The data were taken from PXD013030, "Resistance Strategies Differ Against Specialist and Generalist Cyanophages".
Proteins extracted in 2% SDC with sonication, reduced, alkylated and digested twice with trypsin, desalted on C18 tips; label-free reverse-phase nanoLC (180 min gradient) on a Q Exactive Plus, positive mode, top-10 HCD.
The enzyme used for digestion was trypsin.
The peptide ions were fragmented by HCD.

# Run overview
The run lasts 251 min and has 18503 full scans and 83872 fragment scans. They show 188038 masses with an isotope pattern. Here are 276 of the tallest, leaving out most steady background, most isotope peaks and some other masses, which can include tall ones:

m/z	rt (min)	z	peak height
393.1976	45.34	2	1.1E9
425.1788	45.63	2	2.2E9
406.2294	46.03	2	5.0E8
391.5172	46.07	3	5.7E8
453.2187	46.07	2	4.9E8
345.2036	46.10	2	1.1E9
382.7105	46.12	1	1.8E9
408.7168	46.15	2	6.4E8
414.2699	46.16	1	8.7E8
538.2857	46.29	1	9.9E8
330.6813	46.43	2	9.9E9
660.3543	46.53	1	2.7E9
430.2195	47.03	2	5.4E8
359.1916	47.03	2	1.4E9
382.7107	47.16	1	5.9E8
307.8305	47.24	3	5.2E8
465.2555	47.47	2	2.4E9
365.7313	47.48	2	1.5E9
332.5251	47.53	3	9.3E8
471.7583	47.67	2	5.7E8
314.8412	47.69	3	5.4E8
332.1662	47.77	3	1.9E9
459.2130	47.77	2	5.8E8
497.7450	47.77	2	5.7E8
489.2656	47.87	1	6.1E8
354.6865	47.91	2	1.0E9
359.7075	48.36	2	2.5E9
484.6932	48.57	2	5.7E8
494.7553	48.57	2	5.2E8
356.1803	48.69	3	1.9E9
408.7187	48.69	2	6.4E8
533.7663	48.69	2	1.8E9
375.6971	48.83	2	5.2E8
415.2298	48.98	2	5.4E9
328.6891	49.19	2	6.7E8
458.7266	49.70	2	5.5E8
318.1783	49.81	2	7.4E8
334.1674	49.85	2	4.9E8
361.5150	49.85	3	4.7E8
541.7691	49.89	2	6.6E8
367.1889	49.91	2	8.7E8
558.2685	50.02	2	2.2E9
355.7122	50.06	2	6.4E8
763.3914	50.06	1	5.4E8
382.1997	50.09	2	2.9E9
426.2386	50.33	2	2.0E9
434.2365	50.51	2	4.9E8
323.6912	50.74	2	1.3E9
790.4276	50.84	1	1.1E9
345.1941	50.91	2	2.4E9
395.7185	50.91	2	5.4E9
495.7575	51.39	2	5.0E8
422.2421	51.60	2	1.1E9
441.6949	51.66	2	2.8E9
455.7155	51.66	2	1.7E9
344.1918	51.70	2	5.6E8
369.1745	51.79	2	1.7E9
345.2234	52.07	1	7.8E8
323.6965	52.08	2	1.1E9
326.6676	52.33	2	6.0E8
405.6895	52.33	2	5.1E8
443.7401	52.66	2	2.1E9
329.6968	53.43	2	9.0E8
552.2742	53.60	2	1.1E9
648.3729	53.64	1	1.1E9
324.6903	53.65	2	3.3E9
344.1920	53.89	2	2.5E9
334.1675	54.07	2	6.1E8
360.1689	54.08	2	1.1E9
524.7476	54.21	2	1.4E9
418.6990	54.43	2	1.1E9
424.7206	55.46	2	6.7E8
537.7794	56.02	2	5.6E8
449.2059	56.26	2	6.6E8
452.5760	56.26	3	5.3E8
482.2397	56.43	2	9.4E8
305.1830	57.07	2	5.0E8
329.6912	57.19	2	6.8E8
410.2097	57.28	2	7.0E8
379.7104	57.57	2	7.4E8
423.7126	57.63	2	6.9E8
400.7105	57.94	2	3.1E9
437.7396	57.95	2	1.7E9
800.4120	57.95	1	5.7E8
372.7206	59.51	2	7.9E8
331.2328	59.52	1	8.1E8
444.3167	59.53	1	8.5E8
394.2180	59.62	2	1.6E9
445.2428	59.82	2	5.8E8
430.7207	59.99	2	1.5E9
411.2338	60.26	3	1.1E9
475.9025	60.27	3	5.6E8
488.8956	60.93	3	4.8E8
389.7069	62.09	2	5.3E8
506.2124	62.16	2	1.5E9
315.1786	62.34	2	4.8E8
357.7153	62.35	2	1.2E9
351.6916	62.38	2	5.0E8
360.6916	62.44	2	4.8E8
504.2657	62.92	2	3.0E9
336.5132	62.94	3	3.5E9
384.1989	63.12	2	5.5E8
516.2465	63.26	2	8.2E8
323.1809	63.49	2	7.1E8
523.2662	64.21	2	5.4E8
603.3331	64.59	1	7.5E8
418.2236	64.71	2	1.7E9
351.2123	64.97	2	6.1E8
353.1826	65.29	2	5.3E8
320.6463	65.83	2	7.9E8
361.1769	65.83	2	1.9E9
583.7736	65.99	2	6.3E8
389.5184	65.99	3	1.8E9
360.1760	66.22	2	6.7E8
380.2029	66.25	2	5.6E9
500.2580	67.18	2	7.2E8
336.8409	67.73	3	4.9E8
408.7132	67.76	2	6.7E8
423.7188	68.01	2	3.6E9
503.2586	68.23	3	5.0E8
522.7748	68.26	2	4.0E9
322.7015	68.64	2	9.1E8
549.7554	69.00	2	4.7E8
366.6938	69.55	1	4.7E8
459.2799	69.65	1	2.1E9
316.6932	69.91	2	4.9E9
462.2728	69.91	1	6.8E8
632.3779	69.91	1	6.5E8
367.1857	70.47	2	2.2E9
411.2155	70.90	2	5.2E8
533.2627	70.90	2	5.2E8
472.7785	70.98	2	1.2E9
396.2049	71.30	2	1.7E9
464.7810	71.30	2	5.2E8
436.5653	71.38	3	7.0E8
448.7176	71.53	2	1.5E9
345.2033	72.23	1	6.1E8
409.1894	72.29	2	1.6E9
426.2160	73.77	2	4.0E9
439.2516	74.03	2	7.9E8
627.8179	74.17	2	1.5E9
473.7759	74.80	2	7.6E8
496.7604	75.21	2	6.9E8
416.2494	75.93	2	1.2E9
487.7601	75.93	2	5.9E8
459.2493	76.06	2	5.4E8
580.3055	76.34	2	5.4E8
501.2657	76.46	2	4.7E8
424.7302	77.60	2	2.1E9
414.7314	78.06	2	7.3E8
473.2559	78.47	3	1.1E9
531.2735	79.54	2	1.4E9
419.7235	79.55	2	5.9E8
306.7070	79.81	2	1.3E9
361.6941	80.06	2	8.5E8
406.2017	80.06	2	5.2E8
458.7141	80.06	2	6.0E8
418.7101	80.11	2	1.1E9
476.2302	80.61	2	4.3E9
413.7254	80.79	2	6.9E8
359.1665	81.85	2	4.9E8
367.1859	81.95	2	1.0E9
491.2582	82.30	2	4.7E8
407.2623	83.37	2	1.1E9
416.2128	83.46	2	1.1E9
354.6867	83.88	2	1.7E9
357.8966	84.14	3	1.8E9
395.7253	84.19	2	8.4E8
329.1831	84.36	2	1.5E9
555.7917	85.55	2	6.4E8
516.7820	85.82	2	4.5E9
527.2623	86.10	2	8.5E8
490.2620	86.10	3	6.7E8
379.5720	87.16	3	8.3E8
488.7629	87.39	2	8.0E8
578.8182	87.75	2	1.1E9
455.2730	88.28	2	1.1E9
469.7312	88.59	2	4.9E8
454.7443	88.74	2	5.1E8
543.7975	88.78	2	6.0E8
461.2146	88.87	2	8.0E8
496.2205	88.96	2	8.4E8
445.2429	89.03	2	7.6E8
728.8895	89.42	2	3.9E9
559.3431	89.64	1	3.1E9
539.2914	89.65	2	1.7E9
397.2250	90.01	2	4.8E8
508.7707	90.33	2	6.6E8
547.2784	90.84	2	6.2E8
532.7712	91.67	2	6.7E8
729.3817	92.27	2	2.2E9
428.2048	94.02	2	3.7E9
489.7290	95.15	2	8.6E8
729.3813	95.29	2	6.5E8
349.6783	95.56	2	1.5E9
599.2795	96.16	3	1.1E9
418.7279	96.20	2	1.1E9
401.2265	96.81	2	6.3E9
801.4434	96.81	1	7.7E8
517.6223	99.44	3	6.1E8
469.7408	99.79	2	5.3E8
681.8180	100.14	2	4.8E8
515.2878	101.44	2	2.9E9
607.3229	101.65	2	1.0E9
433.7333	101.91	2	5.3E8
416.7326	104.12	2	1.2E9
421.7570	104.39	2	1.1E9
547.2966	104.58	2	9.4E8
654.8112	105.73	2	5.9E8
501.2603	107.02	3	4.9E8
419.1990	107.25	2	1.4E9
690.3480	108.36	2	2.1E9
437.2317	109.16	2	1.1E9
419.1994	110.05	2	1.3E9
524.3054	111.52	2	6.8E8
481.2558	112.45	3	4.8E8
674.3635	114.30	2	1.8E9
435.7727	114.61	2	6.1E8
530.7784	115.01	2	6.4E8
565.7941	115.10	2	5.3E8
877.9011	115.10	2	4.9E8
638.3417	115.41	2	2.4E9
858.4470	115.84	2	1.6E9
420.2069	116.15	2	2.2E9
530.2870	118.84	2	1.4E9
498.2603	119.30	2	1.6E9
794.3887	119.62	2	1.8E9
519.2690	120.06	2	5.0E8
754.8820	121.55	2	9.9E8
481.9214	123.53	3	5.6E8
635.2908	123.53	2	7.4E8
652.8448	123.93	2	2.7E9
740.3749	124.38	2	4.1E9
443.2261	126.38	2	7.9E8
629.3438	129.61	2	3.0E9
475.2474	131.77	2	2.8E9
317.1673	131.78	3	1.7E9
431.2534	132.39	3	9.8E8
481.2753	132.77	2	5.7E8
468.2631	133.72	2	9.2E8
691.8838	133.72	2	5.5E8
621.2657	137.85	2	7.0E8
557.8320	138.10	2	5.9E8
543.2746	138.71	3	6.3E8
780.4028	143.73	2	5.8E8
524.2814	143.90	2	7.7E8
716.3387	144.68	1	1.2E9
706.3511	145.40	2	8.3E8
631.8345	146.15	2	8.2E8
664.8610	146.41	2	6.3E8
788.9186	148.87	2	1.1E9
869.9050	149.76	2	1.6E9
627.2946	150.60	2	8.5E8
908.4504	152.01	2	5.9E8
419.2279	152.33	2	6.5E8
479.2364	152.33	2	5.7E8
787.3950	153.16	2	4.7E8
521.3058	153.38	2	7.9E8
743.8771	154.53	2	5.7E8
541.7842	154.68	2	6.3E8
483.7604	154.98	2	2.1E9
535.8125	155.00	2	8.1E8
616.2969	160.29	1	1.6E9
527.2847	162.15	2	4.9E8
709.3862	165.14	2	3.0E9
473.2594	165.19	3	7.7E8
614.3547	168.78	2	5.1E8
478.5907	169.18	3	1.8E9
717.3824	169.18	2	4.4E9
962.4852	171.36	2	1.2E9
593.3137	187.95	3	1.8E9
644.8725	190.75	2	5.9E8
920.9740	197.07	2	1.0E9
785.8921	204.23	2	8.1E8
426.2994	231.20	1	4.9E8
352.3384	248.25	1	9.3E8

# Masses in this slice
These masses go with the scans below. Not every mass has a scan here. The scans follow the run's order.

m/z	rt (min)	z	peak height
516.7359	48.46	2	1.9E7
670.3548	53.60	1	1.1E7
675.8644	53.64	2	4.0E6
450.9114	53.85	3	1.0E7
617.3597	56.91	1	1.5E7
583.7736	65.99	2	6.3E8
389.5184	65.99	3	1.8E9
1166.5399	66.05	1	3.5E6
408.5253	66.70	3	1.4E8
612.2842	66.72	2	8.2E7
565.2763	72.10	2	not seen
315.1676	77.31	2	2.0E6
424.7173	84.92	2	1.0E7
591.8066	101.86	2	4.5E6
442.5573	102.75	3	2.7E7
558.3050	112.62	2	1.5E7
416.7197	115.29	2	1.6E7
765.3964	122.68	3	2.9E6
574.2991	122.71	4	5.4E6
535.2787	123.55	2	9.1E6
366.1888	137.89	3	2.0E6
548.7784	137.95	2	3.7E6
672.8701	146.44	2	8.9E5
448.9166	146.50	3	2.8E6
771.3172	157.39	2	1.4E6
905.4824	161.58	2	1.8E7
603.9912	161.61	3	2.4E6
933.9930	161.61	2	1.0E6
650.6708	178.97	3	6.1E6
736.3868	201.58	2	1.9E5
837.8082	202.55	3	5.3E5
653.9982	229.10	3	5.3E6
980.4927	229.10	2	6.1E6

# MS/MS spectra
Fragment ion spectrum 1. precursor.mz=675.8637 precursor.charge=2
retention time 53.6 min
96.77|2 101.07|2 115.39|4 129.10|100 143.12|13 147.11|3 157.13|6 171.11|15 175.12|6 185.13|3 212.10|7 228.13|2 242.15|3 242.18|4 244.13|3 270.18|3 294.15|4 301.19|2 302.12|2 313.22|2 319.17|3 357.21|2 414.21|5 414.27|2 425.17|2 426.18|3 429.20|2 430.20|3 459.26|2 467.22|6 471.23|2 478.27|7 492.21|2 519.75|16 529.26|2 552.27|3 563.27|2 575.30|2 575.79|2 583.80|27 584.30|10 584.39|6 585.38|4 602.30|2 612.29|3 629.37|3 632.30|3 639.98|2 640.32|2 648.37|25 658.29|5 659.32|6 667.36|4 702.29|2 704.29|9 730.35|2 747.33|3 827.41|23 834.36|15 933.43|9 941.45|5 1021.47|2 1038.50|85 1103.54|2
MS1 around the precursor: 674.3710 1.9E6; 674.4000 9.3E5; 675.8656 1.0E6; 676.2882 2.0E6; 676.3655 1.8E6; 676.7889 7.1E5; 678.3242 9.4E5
Matched peaks:
y_10	1038.50
y_11^2+	583.80
y_8	827.41
y_10^2+	519.75
y_1	175.12
a_2	157.13
y_6	659.32
y_8^2+	414.21
y_9	941.45
b_2	185.13
y_5	602.30
b_3	313.22
imm. Q	101.07
y_10-NH3	1021.47
y_9^2+	471.23
y_7	730.35
Proposed peptide: ALKPNPAGNANQR (0.99)

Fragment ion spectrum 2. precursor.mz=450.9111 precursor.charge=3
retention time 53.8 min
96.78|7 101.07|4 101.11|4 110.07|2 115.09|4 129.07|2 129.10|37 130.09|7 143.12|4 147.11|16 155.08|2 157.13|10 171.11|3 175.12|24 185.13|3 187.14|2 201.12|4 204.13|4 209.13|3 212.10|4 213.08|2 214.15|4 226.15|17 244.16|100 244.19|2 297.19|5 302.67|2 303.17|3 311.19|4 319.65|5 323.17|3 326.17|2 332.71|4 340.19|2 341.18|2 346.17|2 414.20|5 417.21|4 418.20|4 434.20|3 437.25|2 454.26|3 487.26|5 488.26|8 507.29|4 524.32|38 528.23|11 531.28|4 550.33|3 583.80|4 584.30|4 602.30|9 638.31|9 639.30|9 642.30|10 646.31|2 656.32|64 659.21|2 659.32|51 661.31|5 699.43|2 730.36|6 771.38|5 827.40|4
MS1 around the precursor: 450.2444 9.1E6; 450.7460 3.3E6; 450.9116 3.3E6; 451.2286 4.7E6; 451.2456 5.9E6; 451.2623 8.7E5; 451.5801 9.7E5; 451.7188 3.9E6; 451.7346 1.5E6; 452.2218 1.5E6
Same neutral mass as scan 1, in a different charge state and at about the same time. The peaks in common include that scan's b_2, y_1, y_5, y_6, y_7, y_8, y_8^2+ and y_11^2+.
Matched peaks:
y_6	659.32
b_5	524.32
y_1	175.12
a_2	157.13
y_6-NH3	642.30
y_5	602.30
y_4	488.26
y_7	730.36
y_8^2+	414.20
imm. Q	101.07
y_11^2+ isotope	584.30
b_5-NH3	507.29
imm. K	101.11
y_11^2+	583.80
y_8	827.40
y_3	417.21
b_6^2+	311.19
y_2	303.17
b_2	185.13
int KPN	340.19
b_6-NH3^2+	302.67
int KPNP	437.25
Proposed peptide: ALKPNPAGNANQR (0.99)
Further peaks fit a co-eluting peptide: KPDLSDPK, charge 2, m/z 450.24; its peaks: y_1 147.11, b_2 226.15, y_2 244.16, b_3 341.18, b_4 454.26, b_6 656.32, y_7 771.38

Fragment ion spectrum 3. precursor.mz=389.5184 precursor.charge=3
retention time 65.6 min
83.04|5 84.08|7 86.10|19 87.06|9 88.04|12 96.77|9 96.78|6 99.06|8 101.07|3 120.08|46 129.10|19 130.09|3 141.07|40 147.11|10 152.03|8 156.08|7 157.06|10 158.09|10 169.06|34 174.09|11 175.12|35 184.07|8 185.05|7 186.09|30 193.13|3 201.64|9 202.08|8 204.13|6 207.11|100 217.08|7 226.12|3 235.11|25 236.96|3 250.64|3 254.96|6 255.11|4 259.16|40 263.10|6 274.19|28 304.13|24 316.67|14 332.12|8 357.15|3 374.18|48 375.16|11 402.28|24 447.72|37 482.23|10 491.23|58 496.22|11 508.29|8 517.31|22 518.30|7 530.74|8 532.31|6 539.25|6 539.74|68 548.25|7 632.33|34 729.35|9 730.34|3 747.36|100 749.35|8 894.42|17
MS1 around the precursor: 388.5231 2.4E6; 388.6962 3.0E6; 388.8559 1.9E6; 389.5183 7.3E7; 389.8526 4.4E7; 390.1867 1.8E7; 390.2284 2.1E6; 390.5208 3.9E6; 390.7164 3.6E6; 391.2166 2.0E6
Matched peaks:
y_6	747.36
int SF-CO	207.11
y_9-NH3^2+	539.74
y_8^2+	491.23
y_6^2+	374.18
imm. F	120.08
y_4^2+	259.16
y_7^2+	447.72
y_1	175.12
y_5	632.33
b_2-NH3	169.06
b_2	186.09
y_2	274.19
int SF	235.11
y_3	402.28
y_4	517.31
y_7	894.42
y_5^2+	316.67
imm. D	88.04
int NS-CO	174.09
y_8-H2O^2+	482.23
a_2	158.09
y_3^2+	201.64
y_6-H2O	729.35
imm. N	87.06
int NS-H2O	184.07
int NS	202.08
y_9^2+	548.25
imm. K-NH3	84.08
y_9-H2O^2+	539.25
int FD	263.10
b_3-H2O	255.11
y_4-NH3^2+	250.64
y_3-NH3^2+	193.13
y_6-NH3	730.34
Proposed peptide: ANSFDDDKVR (0.99)

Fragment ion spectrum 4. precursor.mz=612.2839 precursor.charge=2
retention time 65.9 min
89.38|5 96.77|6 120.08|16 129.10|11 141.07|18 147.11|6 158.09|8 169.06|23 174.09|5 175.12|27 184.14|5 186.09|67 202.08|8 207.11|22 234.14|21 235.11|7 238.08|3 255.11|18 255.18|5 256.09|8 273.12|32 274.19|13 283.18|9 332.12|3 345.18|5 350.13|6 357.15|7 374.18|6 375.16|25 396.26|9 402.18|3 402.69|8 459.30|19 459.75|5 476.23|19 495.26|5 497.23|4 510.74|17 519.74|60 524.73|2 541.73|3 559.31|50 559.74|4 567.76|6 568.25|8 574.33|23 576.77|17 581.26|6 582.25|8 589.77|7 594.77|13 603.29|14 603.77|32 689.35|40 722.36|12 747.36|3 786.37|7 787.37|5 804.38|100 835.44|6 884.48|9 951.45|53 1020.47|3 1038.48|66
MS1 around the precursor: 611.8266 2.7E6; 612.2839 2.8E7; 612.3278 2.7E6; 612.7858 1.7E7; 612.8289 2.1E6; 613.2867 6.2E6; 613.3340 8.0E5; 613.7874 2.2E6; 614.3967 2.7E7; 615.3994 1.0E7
Against scan 3, the neutral mass is about 57.02 Da heavier. Shared peaks include scan 3's b_2, y_1 and y_2. Shifted by that mass, divided by the ion's charge: scan 3's y_3 to 459.30, y_4 to 574.33, y_5 to 689.35, y_5^2+ to 345.18, y_6 to 804.38.
Matched peaks:
y_6	804.38
b_2	186.09
y_8	1038.48
y_8^2+	519.74
y_7	951.45
y_5	689.35
b_3	273.12
p-NH3^2+	603.77
y_1	175.12
b_2-NH3	169.06
y_4	574.33
int SF-CO	207.11
y_7^2+	476.23
y_3	459.30
b_3-H2O	255.11
y_9^2+	576.77
y_8-H2O^2+	510.74
imm. F	120.08
y_2	274.19
b_3-NH3	256.09
int NS	202.08
y_9-NH3^2+	568.25
a_2	158.09
y_6^2+	402.69
int SF	235.11
y_6-H2O	786.37
int SFD	350.13
y_9-H2O^2+	567.76
y_5^2+	345.18
int NS-CO	174.09
b_4-H2O	402.18
y_8-H2O	1020.47
int SFD-H2O	332.12
Proposed peptide: ANSFDDDK(+57.02)VR (0.75)

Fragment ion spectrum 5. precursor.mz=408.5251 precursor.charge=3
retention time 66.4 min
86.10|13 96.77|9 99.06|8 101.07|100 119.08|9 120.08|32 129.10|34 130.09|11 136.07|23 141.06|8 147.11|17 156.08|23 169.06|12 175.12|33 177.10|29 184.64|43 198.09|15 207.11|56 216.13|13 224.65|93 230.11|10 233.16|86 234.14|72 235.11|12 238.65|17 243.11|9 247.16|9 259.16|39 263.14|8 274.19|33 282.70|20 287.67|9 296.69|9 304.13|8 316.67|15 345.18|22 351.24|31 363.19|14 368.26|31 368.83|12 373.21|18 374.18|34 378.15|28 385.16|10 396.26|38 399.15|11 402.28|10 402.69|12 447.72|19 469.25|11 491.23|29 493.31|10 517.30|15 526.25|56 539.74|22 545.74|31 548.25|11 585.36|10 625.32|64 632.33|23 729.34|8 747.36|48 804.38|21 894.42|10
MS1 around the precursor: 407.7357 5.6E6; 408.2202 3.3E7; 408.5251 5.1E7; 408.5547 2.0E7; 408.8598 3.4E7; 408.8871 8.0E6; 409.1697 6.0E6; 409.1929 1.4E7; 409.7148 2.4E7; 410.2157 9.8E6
Matched peaks: none made
Proposed peptide: not identified

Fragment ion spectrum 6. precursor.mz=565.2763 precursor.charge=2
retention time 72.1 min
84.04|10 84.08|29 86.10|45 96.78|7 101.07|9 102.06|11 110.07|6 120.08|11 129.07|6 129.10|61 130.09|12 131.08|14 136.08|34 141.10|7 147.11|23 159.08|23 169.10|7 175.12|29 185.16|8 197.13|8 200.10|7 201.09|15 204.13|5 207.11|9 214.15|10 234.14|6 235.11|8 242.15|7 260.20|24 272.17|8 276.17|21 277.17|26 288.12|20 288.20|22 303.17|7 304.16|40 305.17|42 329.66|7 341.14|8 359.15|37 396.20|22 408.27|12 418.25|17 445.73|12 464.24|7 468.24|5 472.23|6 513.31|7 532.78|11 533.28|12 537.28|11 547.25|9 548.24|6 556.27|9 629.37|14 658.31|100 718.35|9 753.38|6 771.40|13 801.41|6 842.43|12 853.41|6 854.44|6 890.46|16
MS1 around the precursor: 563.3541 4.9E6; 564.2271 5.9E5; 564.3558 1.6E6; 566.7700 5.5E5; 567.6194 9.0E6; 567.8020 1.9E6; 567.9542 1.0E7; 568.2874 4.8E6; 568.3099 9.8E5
Matched peaks:
y_5	658.31
imm. L/I	86.10
y_2	304.16
b_4	359.15
y_1	175.12
b_2	159.08
b_3	288.12
a_2	131.08
y_6	771.40
y_7	842.43
imm. E	102.06
imm. E-H2O	84.04
p-H2O^2+	556.27
imm. Q	101.07
b_4-H2O	341.14
y_5^2+	329.66
y_6-H2O	753.38
b_5	472.23
int IPEQ	468.24
Proposed peptide: SAEAIPEQER (0.99)

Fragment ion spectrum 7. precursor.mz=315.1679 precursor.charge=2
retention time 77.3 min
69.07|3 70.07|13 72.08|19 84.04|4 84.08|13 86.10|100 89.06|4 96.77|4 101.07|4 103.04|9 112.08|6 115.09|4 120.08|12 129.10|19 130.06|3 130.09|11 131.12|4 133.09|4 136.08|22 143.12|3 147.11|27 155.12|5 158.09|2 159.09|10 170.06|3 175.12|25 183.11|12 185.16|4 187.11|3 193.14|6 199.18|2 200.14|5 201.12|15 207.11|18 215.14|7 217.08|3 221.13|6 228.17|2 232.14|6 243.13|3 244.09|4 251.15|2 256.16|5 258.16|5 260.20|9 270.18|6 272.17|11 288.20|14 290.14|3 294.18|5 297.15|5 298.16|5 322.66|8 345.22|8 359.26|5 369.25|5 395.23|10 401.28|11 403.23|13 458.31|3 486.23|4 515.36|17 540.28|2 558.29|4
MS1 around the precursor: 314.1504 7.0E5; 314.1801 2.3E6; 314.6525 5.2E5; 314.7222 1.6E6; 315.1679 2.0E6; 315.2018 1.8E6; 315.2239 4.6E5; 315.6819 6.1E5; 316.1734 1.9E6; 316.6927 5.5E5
Matched peaks: none made
Proposed peptide: unidentified

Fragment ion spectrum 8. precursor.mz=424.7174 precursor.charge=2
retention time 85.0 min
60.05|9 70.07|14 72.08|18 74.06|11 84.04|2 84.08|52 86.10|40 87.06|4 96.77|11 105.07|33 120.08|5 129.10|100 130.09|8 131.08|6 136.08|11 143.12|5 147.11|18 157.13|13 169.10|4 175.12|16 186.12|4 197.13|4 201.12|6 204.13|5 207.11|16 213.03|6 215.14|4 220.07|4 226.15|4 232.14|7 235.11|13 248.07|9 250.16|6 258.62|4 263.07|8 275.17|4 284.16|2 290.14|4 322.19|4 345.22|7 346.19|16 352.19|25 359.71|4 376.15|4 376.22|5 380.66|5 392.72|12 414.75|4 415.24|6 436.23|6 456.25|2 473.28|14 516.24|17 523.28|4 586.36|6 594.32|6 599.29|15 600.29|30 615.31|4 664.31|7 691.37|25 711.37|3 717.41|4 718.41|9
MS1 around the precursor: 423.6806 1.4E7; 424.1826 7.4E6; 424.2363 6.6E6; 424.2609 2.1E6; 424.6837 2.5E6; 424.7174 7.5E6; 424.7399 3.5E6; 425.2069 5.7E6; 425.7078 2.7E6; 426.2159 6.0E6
Matched peaks:
imm. L/I	86.10
y_1	175.12
b_5-H2O	599.29
y_4	473.28
p-CH4SO^2+	392.72
b_2	263.07
y_3	345.22
y_2	232.14
y_5	586.36
b_3	376.15
y_4-NH3	456.25
imm. Q-NH3	84.04
Proposed peptide: M(+15.99)DIQLGR (0.90) or M(+15.99)DLQLGR (0.10)

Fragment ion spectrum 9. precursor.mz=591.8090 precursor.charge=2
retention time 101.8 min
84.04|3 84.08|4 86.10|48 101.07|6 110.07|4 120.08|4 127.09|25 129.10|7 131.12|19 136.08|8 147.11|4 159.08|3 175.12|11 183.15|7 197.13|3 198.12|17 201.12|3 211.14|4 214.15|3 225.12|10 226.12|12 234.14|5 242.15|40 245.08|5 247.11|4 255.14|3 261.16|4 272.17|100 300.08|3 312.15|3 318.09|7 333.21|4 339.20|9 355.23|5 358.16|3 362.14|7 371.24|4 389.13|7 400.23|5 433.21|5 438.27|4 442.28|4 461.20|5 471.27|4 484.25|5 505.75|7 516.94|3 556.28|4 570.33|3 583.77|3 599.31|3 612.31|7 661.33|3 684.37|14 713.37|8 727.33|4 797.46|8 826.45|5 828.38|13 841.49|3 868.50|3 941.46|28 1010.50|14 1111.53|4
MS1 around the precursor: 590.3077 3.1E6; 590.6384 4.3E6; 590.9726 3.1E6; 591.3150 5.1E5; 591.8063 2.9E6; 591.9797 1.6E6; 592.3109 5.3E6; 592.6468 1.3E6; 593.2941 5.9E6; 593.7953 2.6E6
Matched peaks:
y_2	272.17
imm. L/I	86.10
b_2	242.15
y_8	941.46
int QP-CO	198.12
y_7	828.38
int QP	226.12
y_1	175.12
b_2-NH3	225.12
y_5	612.31
imm. Q	101.07
y_4	484.25
b_3	355.23
y_6	727.33
b_4-H2O	438.27
a_2	214.15
imm. Q-NH3	84.04
y_2-NH3	255.14
Proposed peptide: LQLTDQPDPR (0.99)

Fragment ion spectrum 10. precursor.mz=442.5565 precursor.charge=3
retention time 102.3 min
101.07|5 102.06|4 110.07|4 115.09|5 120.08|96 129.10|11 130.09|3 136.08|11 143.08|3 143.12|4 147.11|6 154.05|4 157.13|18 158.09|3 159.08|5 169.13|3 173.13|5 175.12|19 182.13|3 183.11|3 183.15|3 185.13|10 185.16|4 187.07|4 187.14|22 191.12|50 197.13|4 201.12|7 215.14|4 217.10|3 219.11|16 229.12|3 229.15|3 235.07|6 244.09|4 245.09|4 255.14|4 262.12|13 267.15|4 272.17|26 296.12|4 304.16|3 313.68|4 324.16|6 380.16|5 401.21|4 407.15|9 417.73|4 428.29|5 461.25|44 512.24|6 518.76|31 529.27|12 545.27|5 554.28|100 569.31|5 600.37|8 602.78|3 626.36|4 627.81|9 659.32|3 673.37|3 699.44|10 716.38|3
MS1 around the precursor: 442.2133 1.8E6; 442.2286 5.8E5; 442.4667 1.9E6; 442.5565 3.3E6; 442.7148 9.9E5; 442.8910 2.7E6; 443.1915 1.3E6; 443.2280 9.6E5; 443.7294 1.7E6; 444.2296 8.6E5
Matched peaks:
y_10^2+	554.28
imm. F	120.08
a_2	191.12
y_8^2+	461.25
y_9^2+	518.76
y_2	272.17
y_1	175.12
b_2	219.11
y_11^2+	627.81
y_5-NH3	569.31
int GT	159.08
y_10-H2O^2+	545.27
y_7^2+	417.73
int AD	187.07
y_2-NH3	255.14
y_6-NH3	716.38
y_1-NH3	158.09
Proposed peptide: AFADSTFGTRPR (0.99)

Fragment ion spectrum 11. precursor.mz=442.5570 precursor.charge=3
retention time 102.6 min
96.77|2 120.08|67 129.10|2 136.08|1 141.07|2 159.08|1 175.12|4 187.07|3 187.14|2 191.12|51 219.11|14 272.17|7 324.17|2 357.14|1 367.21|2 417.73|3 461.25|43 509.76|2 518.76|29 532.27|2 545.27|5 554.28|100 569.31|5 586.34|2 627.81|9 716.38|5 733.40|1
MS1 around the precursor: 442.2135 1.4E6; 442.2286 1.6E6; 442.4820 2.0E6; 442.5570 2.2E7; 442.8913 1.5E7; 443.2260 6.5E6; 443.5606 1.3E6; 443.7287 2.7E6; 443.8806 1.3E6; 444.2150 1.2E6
Same precursor as scan 10 and at about the same time. The peaks in common include that scan's b_2, y_1, y_2, y_7^2+, y_8^2+, y_9^2+, y_10^2+ and y_11^2+.
Matched peaks:
y_10^2+	554.28
imm. F	120.08
a_2	191.12
y_8^2+	461.25
y_9^2+	518.76
b_2	219.11
y_11^2+	627.81
y_2	272.17
y_5-NH3	569.31
y_10-H2O^2+	545.27
y_6-NH3	716.38
y_1	175.12
y_7^2+	417.73
int AD	187.07
y_6^2+	367.21
y_5	586.34
y_9-H2O^2+	509.76
int GT-H2O	141.07
int GT	159.08
y_6	733.40
Proposed peptide: AFADSTFGTRPR (0.99)

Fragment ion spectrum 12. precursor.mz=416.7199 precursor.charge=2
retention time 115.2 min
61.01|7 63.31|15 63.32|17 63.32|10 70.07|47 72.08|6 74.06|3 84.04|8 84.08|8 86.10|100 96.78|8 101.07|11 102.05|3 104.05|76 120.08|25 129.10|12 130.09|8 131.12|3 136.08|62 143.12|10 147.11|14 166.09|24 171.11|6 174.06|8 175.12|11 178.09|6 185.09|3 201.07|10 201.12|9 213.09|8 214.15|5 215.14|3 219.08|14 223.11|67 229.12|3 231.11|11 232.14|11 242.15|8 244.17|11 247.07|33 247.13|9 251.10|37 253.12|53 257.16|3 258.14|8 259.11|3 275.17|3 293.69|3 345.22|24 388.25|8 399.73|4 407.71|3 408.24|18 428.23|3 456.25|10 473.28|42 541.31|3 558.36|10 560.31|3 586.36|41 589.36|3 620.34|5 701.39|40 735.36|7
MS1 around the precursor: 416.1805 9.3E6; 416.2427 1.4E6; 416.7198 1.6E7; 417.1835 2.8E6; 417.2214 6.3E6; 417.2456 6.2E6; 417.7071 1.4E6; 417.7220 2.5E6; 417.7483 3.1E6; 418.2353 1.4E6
Compared with scan 8, this peptide measures about 16.00 Da lighter. The peaks in common include scan 8's y_1, y_2, y_3, y_4 and y_5. Shifted by that mass: that scan's b_2 to 247.07.
Matched peaks:
imm. L/I	86.10
imm. M	104.05
y_4	473.28
y_5	586.36
y_6	701.39
b_2	247.07
y_3	345.22
a_2	219.08
y_2	232.14
y_1	175.12
imm. Q	101.07
y_4-NH3	456.25
imm. Q-NH3	84.04
y_5^2+	293.69
Proposed peptide: MDIQLGR (0.90) or MDLQLGR (0.10)

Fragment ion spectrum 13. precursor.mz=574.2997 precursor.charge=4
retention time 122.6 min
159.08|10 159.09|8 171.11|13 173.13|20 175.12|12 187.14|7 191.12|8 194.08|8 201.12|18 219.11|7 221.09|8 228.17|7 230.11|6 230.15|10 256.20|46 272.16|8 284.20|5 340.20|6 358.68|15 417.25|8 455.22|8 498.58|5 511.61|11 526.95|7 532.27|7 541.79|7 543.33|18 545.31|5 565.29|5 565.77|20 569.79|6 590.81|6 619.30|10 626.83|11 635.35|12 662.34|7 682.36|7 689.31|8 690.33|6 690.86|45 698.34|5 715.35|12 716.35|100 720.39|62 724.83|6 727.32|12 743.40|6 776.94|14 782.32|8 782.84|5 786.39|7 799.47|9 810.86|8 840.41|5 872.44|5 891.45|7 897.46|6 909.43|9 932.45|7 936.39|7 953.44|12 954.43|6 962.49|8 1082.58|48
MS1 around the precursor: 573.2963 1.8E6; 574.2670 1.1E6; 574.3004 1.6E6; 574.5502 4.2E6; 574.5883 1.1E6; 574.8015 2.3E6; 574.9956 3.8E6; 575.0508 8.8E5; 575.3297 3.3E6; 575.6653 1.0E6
Matched peaks:
y_6	716.35
b_13^2+	690.86
a_2	173.13
b_2	201.12
y_6^2+	358.68
y_1	175.12
b_12^2+	626.83
y_5	619.30
y_3	417.25
b_15^3+	526.95
y_4	532.27
b_13-NH3^2+	682.36
p-H2O^4+	569.79
y_6-H2O	698.34
Proposed peptide: SIVKPGAEIHGYQPTPSDIER (0.90)

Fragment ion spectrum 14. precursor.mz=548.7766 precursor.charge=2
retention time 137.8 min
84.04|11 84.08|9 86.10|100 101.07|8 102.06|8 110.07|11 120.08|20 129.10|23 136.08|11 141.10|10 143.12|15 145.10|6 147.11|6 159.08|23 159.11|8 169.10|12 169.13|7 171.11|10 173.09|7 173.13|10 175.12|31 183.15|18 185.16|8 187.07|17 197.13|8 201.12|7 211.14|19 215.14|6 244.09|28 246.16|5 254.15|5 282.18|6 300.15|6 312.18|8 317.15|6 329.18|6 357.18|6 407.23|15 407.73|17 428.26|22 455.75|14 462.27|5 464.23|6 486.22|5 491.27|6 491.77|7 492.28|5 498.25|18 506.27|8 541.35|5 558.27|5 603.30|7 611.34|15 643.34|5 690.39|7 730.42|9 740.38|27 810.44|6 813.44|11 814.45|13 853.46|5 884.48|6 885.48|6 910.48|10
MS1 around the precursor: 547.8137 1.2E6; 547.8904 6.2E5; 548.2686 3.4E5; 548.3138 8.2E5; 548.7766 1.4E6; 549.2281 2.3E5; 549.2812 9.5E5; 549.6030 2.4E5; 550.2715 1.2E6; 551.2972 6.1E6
Matched peaks:
imm. L/I	86.10
y_1	175.12
b_3	244.09
y_5	740.38
a_2	159.08
y_3	498.25
b_2	187.07
y_4	611.34
int GL-CO	143.12
y_7^2+	455.75
imm. E-H2O	84.04
imm. H	110.07
int GL	171.11
y_7	910.48
y_2	312.18
imm. E	102.06
a_4	329.18
int GLE	300.15
b_4	357.18
b_5	486.22
y_6	853.46
Proposed peptide: DAGLEIWHR (0.99)
Further peaks fit a co-eluting peptide: LPAPILDEAR, charge 2, m/z 547.81; its peaks: b_2 211.14, y_2 246.16, b_3 282.18, y_5 603.30, y_7 813.44, y_8 884.48

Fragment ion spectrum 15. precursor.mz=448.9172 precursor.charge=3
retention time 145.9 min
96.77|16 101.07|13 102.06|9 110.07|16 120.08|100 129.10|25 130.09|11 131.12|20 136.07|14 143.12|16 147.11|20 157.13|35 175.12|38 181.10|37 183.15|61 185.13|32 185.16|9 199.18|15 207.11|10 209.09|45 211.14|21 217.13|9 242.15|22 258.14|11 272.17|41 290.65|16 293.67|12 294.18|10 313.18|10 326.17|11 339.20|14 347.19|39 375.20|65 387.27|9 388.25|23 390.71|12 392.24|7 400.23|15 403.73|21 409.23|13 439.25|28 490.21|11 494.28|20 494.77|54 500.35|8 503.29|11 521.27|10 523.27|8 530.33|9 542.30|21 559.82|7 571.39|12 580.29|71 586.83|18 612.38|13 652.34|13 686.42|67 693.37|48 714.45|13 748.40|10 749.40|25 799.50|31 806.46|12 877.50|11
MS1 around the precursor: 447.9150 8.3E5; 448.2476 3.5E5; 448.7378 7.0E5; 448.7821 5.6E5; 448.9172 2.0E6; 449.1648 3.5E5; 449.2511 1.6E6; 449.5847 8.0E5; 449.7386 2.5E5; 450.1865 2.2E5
Matched peaks:
y_5	580.29
y_9-NH3^2+	494.77
y_6	693.37
b_2-H2O	209.09
y_2	272.17
y_6^2+	347.19
y_1	175.12
y_8^2+	439.25
y_7^2+	403.73
imm. H	110.07
y_5^2+	290.65
int PLQ	339.20
imm. Q	101.07
y_3	409.23
y_7	806.46
y_8	877.50
y_9^2+	503.29
int LQA	313.18
b_5-H2O	521.27
a_1	102.06
y_4	523.27
y_10^2+	559.82
Proposed peptide: EPLQALLGNHPR (0.99)

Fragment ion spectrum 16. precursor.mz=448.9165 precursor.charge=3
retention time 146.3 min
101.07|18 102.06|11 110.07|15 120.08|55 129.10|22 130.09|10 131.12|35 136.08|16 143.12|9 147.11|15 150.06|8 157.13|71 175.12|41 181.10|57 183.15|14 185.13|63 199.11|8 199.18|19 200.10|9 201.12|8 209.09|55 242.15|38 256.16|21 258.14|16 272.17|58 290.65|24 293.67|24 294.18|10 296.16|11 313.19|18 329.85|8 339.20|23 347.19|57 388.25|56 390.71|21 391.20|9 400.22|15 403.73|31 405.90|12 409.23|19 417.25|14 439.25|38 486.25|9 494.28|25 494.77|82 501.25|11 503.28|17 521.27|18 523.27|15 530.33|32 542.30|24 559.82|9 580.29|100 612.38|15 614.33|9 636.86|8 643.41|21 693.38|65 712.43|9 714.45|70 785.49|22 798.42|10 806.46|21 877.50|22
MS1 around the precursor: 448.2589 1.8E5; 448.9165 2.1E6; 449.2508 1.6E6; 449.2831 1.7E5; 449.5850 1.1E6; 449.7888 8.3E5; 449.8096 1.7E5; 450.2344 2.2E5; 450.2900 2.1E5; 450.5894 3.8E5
The same precursor as scan 15 and at about the same time. The peaks in common include scan 15's y_6, y_6^2+, y_7, y_7^2+, y_8, y_8^2+, y_9^2+ and y_10^2+.
Matched peaks:
y_5	580.29
y_9-NH3^2+	494.77
int AL-CO	157.13
y_6	693.38
int AL	185.13
y_2	272.17
y_6^2+	347.19
b_2-H2O	209.09
y_1	175.12
int LQ	242.15
y_8^2+	439.25
y_7^2+	403.73
y_5^2+	290.65
int PLQ	339.20
y_8	877.50
y_7	806.46
y_3	409.23
imm. Q	101.07
b_5-H2O	521.27
int LQA	313.19
y_9^2+	503.28
y_4	523.27
imm. H	110.07
y_11^3+	405.90
a_1	102.06
int QA	200.10
y_10^2+	559.82
a_2	199.11
Proposed peptide: EPLQALLGNHPR (0.99)

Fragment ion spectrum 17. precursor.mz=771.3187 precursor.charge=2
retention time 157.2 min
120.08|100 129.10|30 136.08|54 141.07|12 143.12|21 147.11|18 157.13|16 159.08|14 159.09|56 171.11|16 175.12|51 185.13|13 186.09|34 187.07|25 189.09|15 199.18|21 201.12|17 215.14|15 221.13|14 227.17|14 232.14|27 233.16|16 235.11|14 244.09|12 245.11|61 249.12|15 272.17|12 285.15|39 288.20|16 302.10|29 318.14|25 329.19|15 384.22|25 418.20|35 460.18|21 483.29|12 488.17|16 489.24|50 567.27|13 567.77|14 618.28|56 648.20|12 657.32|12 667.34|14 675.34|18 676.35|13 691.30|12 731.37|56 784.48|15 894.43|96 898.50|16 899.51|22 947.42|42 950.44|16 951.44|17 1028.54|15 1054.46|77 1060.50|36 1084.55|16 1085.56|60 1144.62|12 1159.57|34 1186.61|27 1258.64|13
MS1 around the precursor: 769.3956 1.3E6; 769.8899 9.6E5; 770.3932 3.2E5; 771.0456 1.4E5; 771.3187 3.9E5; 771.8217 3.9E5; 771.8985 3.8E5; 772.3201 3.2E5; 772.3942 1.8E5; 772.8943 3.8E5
Matched peaks:
y_8	894.43
y_9	1054.46
y_7	731.37
y_6	618.28
imm. W	159.09
imm. Y	136.08
y_1	175.12
y_5	489.24
y_4	418.20
b_3	302.10
y_2	232.14
b_2	187.07
a_4	460.18
b_4	488.17
a_2	159.08
int GEG	244.09
b_5	648.20
Proposed peptide: ADDWC(+57.02)YLEAGEGR (0.99)
Further peaks fit a co-eluting peptide: ANVVVIGAQWGDEGK, charge 2, m/z 771.90; its peaks: y_1 147.11, b_2 186.09, b_3 285.15, b_4 384.22, y_6 691.30, y_9 947.42, y_10 1060.50, y_11 1159.57, y_12 1258.64

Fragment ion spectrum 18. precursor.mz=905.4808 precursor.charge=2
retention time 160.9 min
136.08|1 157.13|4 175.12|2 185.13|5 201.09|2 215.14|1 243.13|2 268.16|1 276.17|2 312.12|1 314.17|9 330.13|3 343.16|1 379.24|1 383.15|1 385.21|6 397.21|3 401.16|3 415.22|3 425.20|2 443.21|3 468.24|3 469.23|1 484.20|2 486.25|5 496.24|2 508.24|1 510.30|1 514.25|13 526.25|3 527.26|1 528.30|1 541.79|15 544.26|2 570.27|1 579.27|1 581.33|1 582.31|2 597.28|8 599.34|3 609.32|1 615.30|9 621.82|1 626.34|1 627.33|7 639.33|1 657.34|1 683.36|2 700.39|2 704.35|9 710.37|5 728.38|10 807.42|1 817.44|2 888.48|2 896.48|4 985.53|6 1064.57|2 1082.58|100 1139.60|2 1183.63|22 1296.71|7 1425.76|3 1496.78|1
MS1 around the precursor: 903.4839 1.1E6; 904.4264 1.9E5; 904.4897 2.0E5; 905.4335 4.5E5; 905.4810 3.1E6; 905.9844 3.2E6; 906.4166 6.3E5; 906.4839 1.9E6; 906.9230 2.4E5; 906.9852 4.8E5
Matched peaks:
y_10	1082.58
y_11	1183.63
y_10^2+	541.79
b_5	514.25
b_7	728.38
y_6	704.35
b_3	314.17
b_6	627.33
y_12	1296.71
y_9	985.53
b_4	385.21
b_2	185.13
b_7-H2O	710.37
a_5	486.25
p-H2O^2+	896.48
a_2	157.13
int AELT	415.22
a_6	599.34
int IEAE	443.21
int EAE	330.13
y_13	1425.76
b_5-H2O	496.24
int IE	243.13
int EA	201.09
y_7	817.44
y_2	276.17
y_10-H2O	1064.57
y_1	175.12
y_8	888.48
b_8-H2O	807.42
int PALPTT	581.33
int EAE-H2O	312.12
int LT	215.14
y_14	1496.78
b_6-H2O	609.32
Proposed peptide: AIEAELTPPALPTTETR (0.99)

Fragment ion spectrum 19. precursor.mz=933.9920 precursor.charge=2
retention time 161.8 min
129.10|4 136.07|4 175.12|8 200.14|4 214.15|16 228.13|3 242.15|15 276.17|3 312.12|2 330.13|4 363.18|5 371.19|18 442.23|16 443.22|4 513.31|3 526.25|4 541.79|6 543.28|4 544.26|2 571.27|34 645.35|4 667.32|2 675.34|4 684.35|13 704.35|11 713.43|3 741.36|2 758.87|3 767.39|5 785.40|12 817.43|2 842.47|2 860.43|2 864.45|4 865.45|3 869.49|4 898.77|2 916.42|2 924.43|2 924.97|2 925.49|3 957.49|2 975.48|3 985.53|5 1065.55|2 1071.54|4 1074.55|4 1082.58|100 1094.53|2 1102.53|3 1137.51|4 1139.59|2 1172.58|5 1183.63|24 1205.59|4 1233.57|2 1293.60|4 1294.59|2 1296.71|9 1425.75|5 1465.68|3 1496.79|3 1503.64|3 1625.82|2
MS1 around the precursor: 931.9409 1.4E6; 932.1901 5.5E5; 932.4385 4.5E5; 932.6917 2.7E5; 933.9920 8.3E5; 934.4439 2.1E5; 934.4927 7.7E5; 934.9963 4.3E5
Against scan 18, this peptide measures about 57.02 Da heavier. The peaks in common include that scan's y_7, y_9, y_10, y_10^2+, y_11, y_12, y_13 and y_14. Shifted by that mass: that scan's b_2 to 242.15, b_3 to 371.19, b_4 to 442.23, b_5 to 571.27, b_6 to 684.35.
Matched peaks:
y_10	1082.58
b_5	571.27
y_11	1183.63
b_3	371.19
a_2	214.15
b_4	442.23
b_2	242.15
b_6	684.35
b_7	785.40
y_6	704.35
y_12	1296.71
y_1	175.12
y_10^2+	541.79
b_7-H2O	767.39
y_13	1425.75
y_9	985.53
int EAE	330.13
a_5	543.28
y_14	1496.79
y_2	276.17
y_15	1625.82
y_7	817.43
y_10-NH3	1065.55
Proposed peptide: (+57.02)-AIEAELTPPALPTTETR (0.75)

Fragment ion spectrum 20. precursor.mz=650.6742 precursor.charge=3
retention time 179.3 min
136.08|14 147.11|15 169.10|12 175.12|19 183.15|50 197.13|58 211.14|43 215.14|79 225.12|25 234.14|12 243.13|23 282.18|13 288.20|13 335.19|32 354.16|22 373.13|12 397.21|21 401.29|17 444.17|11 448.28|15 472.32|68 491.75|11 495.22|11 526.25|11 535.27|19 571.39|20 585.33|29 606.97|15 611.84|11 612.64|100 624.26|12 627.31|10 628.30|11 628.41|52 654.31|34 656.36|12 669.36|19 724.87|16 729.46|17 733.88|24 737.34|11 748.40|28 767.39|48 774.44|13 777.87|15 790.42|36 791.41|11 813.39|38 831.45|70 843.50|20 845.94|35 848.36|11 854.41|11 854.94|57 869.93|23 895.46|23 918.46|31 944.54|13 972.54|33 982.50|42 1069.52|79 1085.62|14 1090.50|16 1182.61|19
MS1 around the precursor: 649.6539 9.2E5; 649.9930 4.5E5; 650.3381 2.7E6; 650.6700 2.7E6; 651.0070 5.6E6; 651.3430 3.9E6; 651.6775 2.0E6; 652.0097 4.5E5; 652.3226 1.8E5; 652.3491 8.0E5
Matched peaks:
y_16^3+	612.64
y_9	1069.52
a_2	183.15
b_7	767.39
b_2	211.14
y_8	982.50
y_14^2+	813.39
int PLADEQ	654.31
y_3	335.19
y_16^2+	918.46
y_5	585.33
y_6	748.40
y_15^2+	869.93
y_7	895.46
int PLAD	397.21
y_9^2+	535.27
y_10	1182.61
y_13^2+	777.87
y_1	147.11
imm. Y	136.08
int PLA	282.18
int DEQ	373.13
y_2	234.14
y_8^2+	491.75
int ADEQ	444.17
int PLADE	526.25
Proposed peptide: IPLADEQISSFYHITSK picked at isotope +1 (0.99)

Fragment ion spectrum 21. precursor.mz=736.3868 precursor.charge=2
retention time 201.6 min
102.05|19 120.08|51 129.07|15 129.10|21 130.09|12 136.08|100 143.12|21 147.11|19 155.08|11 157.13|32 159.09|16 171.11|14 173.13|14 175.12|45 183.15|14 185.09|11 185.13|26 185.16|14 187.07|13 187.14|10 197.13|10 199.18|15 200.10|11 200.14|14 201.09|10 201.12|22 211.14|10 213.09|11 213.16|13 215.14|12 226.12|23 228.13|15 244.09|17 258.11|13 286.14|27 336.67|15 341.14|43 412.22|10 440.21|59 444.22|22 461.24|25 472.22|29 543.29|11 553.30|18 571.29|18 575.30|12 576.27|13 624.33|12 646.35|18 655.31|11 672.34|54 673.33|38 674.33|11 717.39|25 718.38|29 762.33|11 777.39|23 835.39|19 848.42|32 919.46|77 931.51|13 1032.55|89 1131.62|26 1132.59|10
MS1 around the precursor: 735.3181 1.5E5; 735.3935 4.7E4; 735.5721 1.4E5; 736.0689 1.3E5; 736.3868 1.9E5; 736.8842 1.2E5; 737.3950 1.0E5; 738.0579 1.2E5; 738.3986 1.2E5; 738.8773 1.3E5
Matched peaks:
y_10	1032.55
y_9	919.46
b_4	440.21
y_1	175.12
b_3	341.14
y_8	848.42
y_11	1131.62
y_7	777.39
imm. E	102.05
b_5	553.30
y_6	646.35
b_6	624.33
a_2	185.09
b_2	213.09
a_4	412.22
Proposed peptide: DPQVIAAMAEASLR (0.90)

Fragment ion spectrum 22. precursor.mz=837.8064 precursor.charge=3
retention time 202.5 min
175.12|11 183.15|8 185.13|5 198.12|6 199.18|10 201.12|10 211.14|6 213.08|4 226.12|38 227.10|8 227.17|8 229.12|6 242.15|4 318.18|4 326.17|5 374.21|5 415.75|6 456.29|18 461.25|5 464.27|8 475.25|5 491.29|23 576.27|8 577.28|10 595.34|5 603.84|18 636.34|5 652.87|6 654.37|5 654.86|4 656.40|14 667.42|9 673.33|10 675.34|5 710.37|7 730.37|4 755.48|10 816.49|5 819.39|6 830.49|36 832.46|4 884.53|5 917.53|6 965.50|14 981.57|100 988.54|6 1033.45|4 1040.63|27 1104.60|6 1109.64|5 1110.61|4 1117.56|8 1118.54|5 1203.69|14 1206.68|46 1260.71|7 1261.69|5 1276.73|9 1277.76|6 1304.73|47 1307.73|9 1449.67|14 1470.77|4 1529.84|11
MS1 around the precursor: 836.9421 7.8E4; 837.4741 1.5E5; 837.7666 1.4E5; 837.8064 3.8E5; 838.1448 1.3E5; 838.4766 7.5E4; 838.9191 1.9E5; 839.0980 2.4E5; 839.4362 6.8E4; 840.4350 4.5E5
Matched peaks:
y_9	981.57
b_11	1304.73
y_11	1206.68
int PQ	226.12
b_7	830.49
b_9	1040.63
y_9^2+	491.29
y_4	456.29
y_11^2+	603.84
b_10	1203.69
y_6	656.40
b_13	1529.84
y_1	175.12
y_7	755.48
int IL-CO	199.18
int SI	201.12
b_6	667.42
a_11	1276.73
y_12	1307.73
b_8^2+	464.27
int PE	227.10
int IL	227.17
int PI-CO	183.15
b_7^2+	415.75
int PQ-CO	198.12
int EV	229.12
b_11^2+	652.87
int PI	211.14
int AL	185.13
int LYP	374.21
y_12^2+	654.37
int PEV	326.17
y_11-NH3^2+	595.34
y_15-NH3^2+	832.46
int QI	242.15
Proposed peptide: RVGQILYPIYTPQPEVSIPALR picked at isotope +1 (0.99)

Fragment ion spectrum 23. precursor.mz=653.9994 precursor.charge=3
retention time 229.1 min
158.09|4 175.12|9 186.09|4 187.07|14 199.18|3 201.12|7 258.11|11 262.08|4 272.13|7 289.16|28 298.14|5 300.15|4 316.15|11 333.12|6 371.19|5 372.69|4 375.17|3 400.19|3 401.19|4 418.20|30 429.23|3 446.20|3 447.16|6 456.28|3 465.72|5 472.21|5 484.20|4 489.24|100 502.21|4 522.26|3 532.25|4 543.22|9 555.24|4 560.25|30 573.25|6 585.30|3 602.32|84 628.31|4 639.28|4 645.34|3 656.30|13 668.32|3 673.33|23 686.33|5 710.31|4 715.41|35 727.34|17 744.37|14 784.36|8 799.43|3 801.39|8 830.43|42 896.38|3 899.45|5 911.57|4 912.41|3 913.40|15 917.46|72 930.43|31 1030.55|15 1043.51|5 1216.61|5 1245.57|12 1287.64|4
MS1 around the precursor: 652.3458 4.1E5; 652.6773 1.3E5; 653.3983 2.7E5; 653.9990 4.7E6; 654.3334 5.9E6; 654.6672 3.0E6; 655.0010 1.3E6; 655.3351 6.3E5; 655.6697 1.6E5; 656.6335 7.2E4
Matched peaks:
y_4	489.24
y_5	602.32
y_8	917.46
y_7	830.43
y_6	715.41
b_9	930.43
b_5	560.25
y_3	418.20
y_2	289.16
b_6	673.33
b_7-NH3	727.34
b_9-NH3	913.40
y_9	1030.55
b_7	744.37
int GE	187.07
b_6-NH3	656.30
b_12	1245.57
int LSD	316.15
int AGE	258.11
b_5-NH3	543.22
y_1	175.12
b_8	801.39
b_8-NH3	784.36
int LS	201.12
y_2-NH3	272.13
b_3	333.12
b_4	447.16
int LSD-H2O	298.14
y_4-NH3	472.21
y_8-H2O	899.45
int LAGE	371.19
b_10	1043.51
y_11	1216.61
int GEL	300.15
a_2	158.09
y_12	1287.64
a_5	532.25
b_2	186.09
int M(+15.99)N	262.08
int M(+15.99)NL	375.17
int LSDL	429.23
y_5-NH3	585.30
int AM(+15.99)NL	446.20
a_6	645.34
y_3-H2O	400.19
Proposed peptide: NAM(+15.99)NLLAGELSDLLAENR (0.99)

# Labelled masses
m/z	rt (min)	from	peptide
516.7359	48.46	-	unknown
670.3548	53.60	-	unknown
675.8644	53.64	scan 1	ALKPNPAGNANQR
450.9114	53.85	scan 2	ALKPNPAGNANQR
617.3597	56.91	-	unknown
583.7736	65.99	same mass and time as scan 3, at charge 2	ANSFDDDKVR
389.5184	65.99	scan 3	ANSFDDDKVR
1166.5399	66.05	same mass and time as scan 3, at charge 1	ANSFDDDKVR
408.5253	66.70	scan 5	unknown
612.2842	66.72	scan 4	ANSFDDDK(+57.02)VR (uncertain)
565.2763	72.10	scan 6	SAEAIPEQER
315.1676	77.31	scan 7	unknown
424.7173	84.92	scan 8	M(+15.99)DIQLGR
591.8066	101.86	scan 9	LQLTDQPDPR
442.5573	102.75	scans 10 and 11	AFADSTFGTRPR
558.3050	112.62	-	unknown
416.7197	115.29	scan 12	MDIQLGR
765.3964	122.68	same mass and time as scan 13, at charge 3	SIVKPGAEIHGYQPTPSDIER
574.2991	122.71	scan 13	SIVKPGAEIHGYQPTPSDIER
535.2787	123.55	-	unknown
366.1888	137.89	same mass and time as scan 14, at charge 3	DAGLEIWHR
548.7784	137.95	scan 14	DAGLEIWHR
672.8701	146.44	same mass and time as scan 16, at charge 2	EPLQALLGNHPR
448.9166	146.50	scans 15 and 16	EPLQALLGNHPR
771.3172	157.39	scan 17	ADDWC(+57.02)YLEAGEGR
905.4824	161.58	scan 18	AIEAELTPPALPTTETR
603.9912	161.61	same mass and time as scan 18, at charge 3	AIEAELTPPALPTTETR
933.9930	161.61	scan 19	(+57.02)-AIEAELTPPALPTTETR (uncertain)
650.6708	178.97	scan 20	IPLADEQISSFYHITSK picked at isotope +1
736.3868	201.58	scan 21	DPQVIAAMAEASLR
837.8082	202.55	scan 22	RVGQILYPIYTPQPEVSIPALR picked at isotope +1
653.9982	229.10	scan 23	NAM(+15.99)NLLAGELSDLLAENR
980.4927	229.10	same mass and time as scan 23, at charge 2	NAM(+15.99)NLLAGELSDLLAENR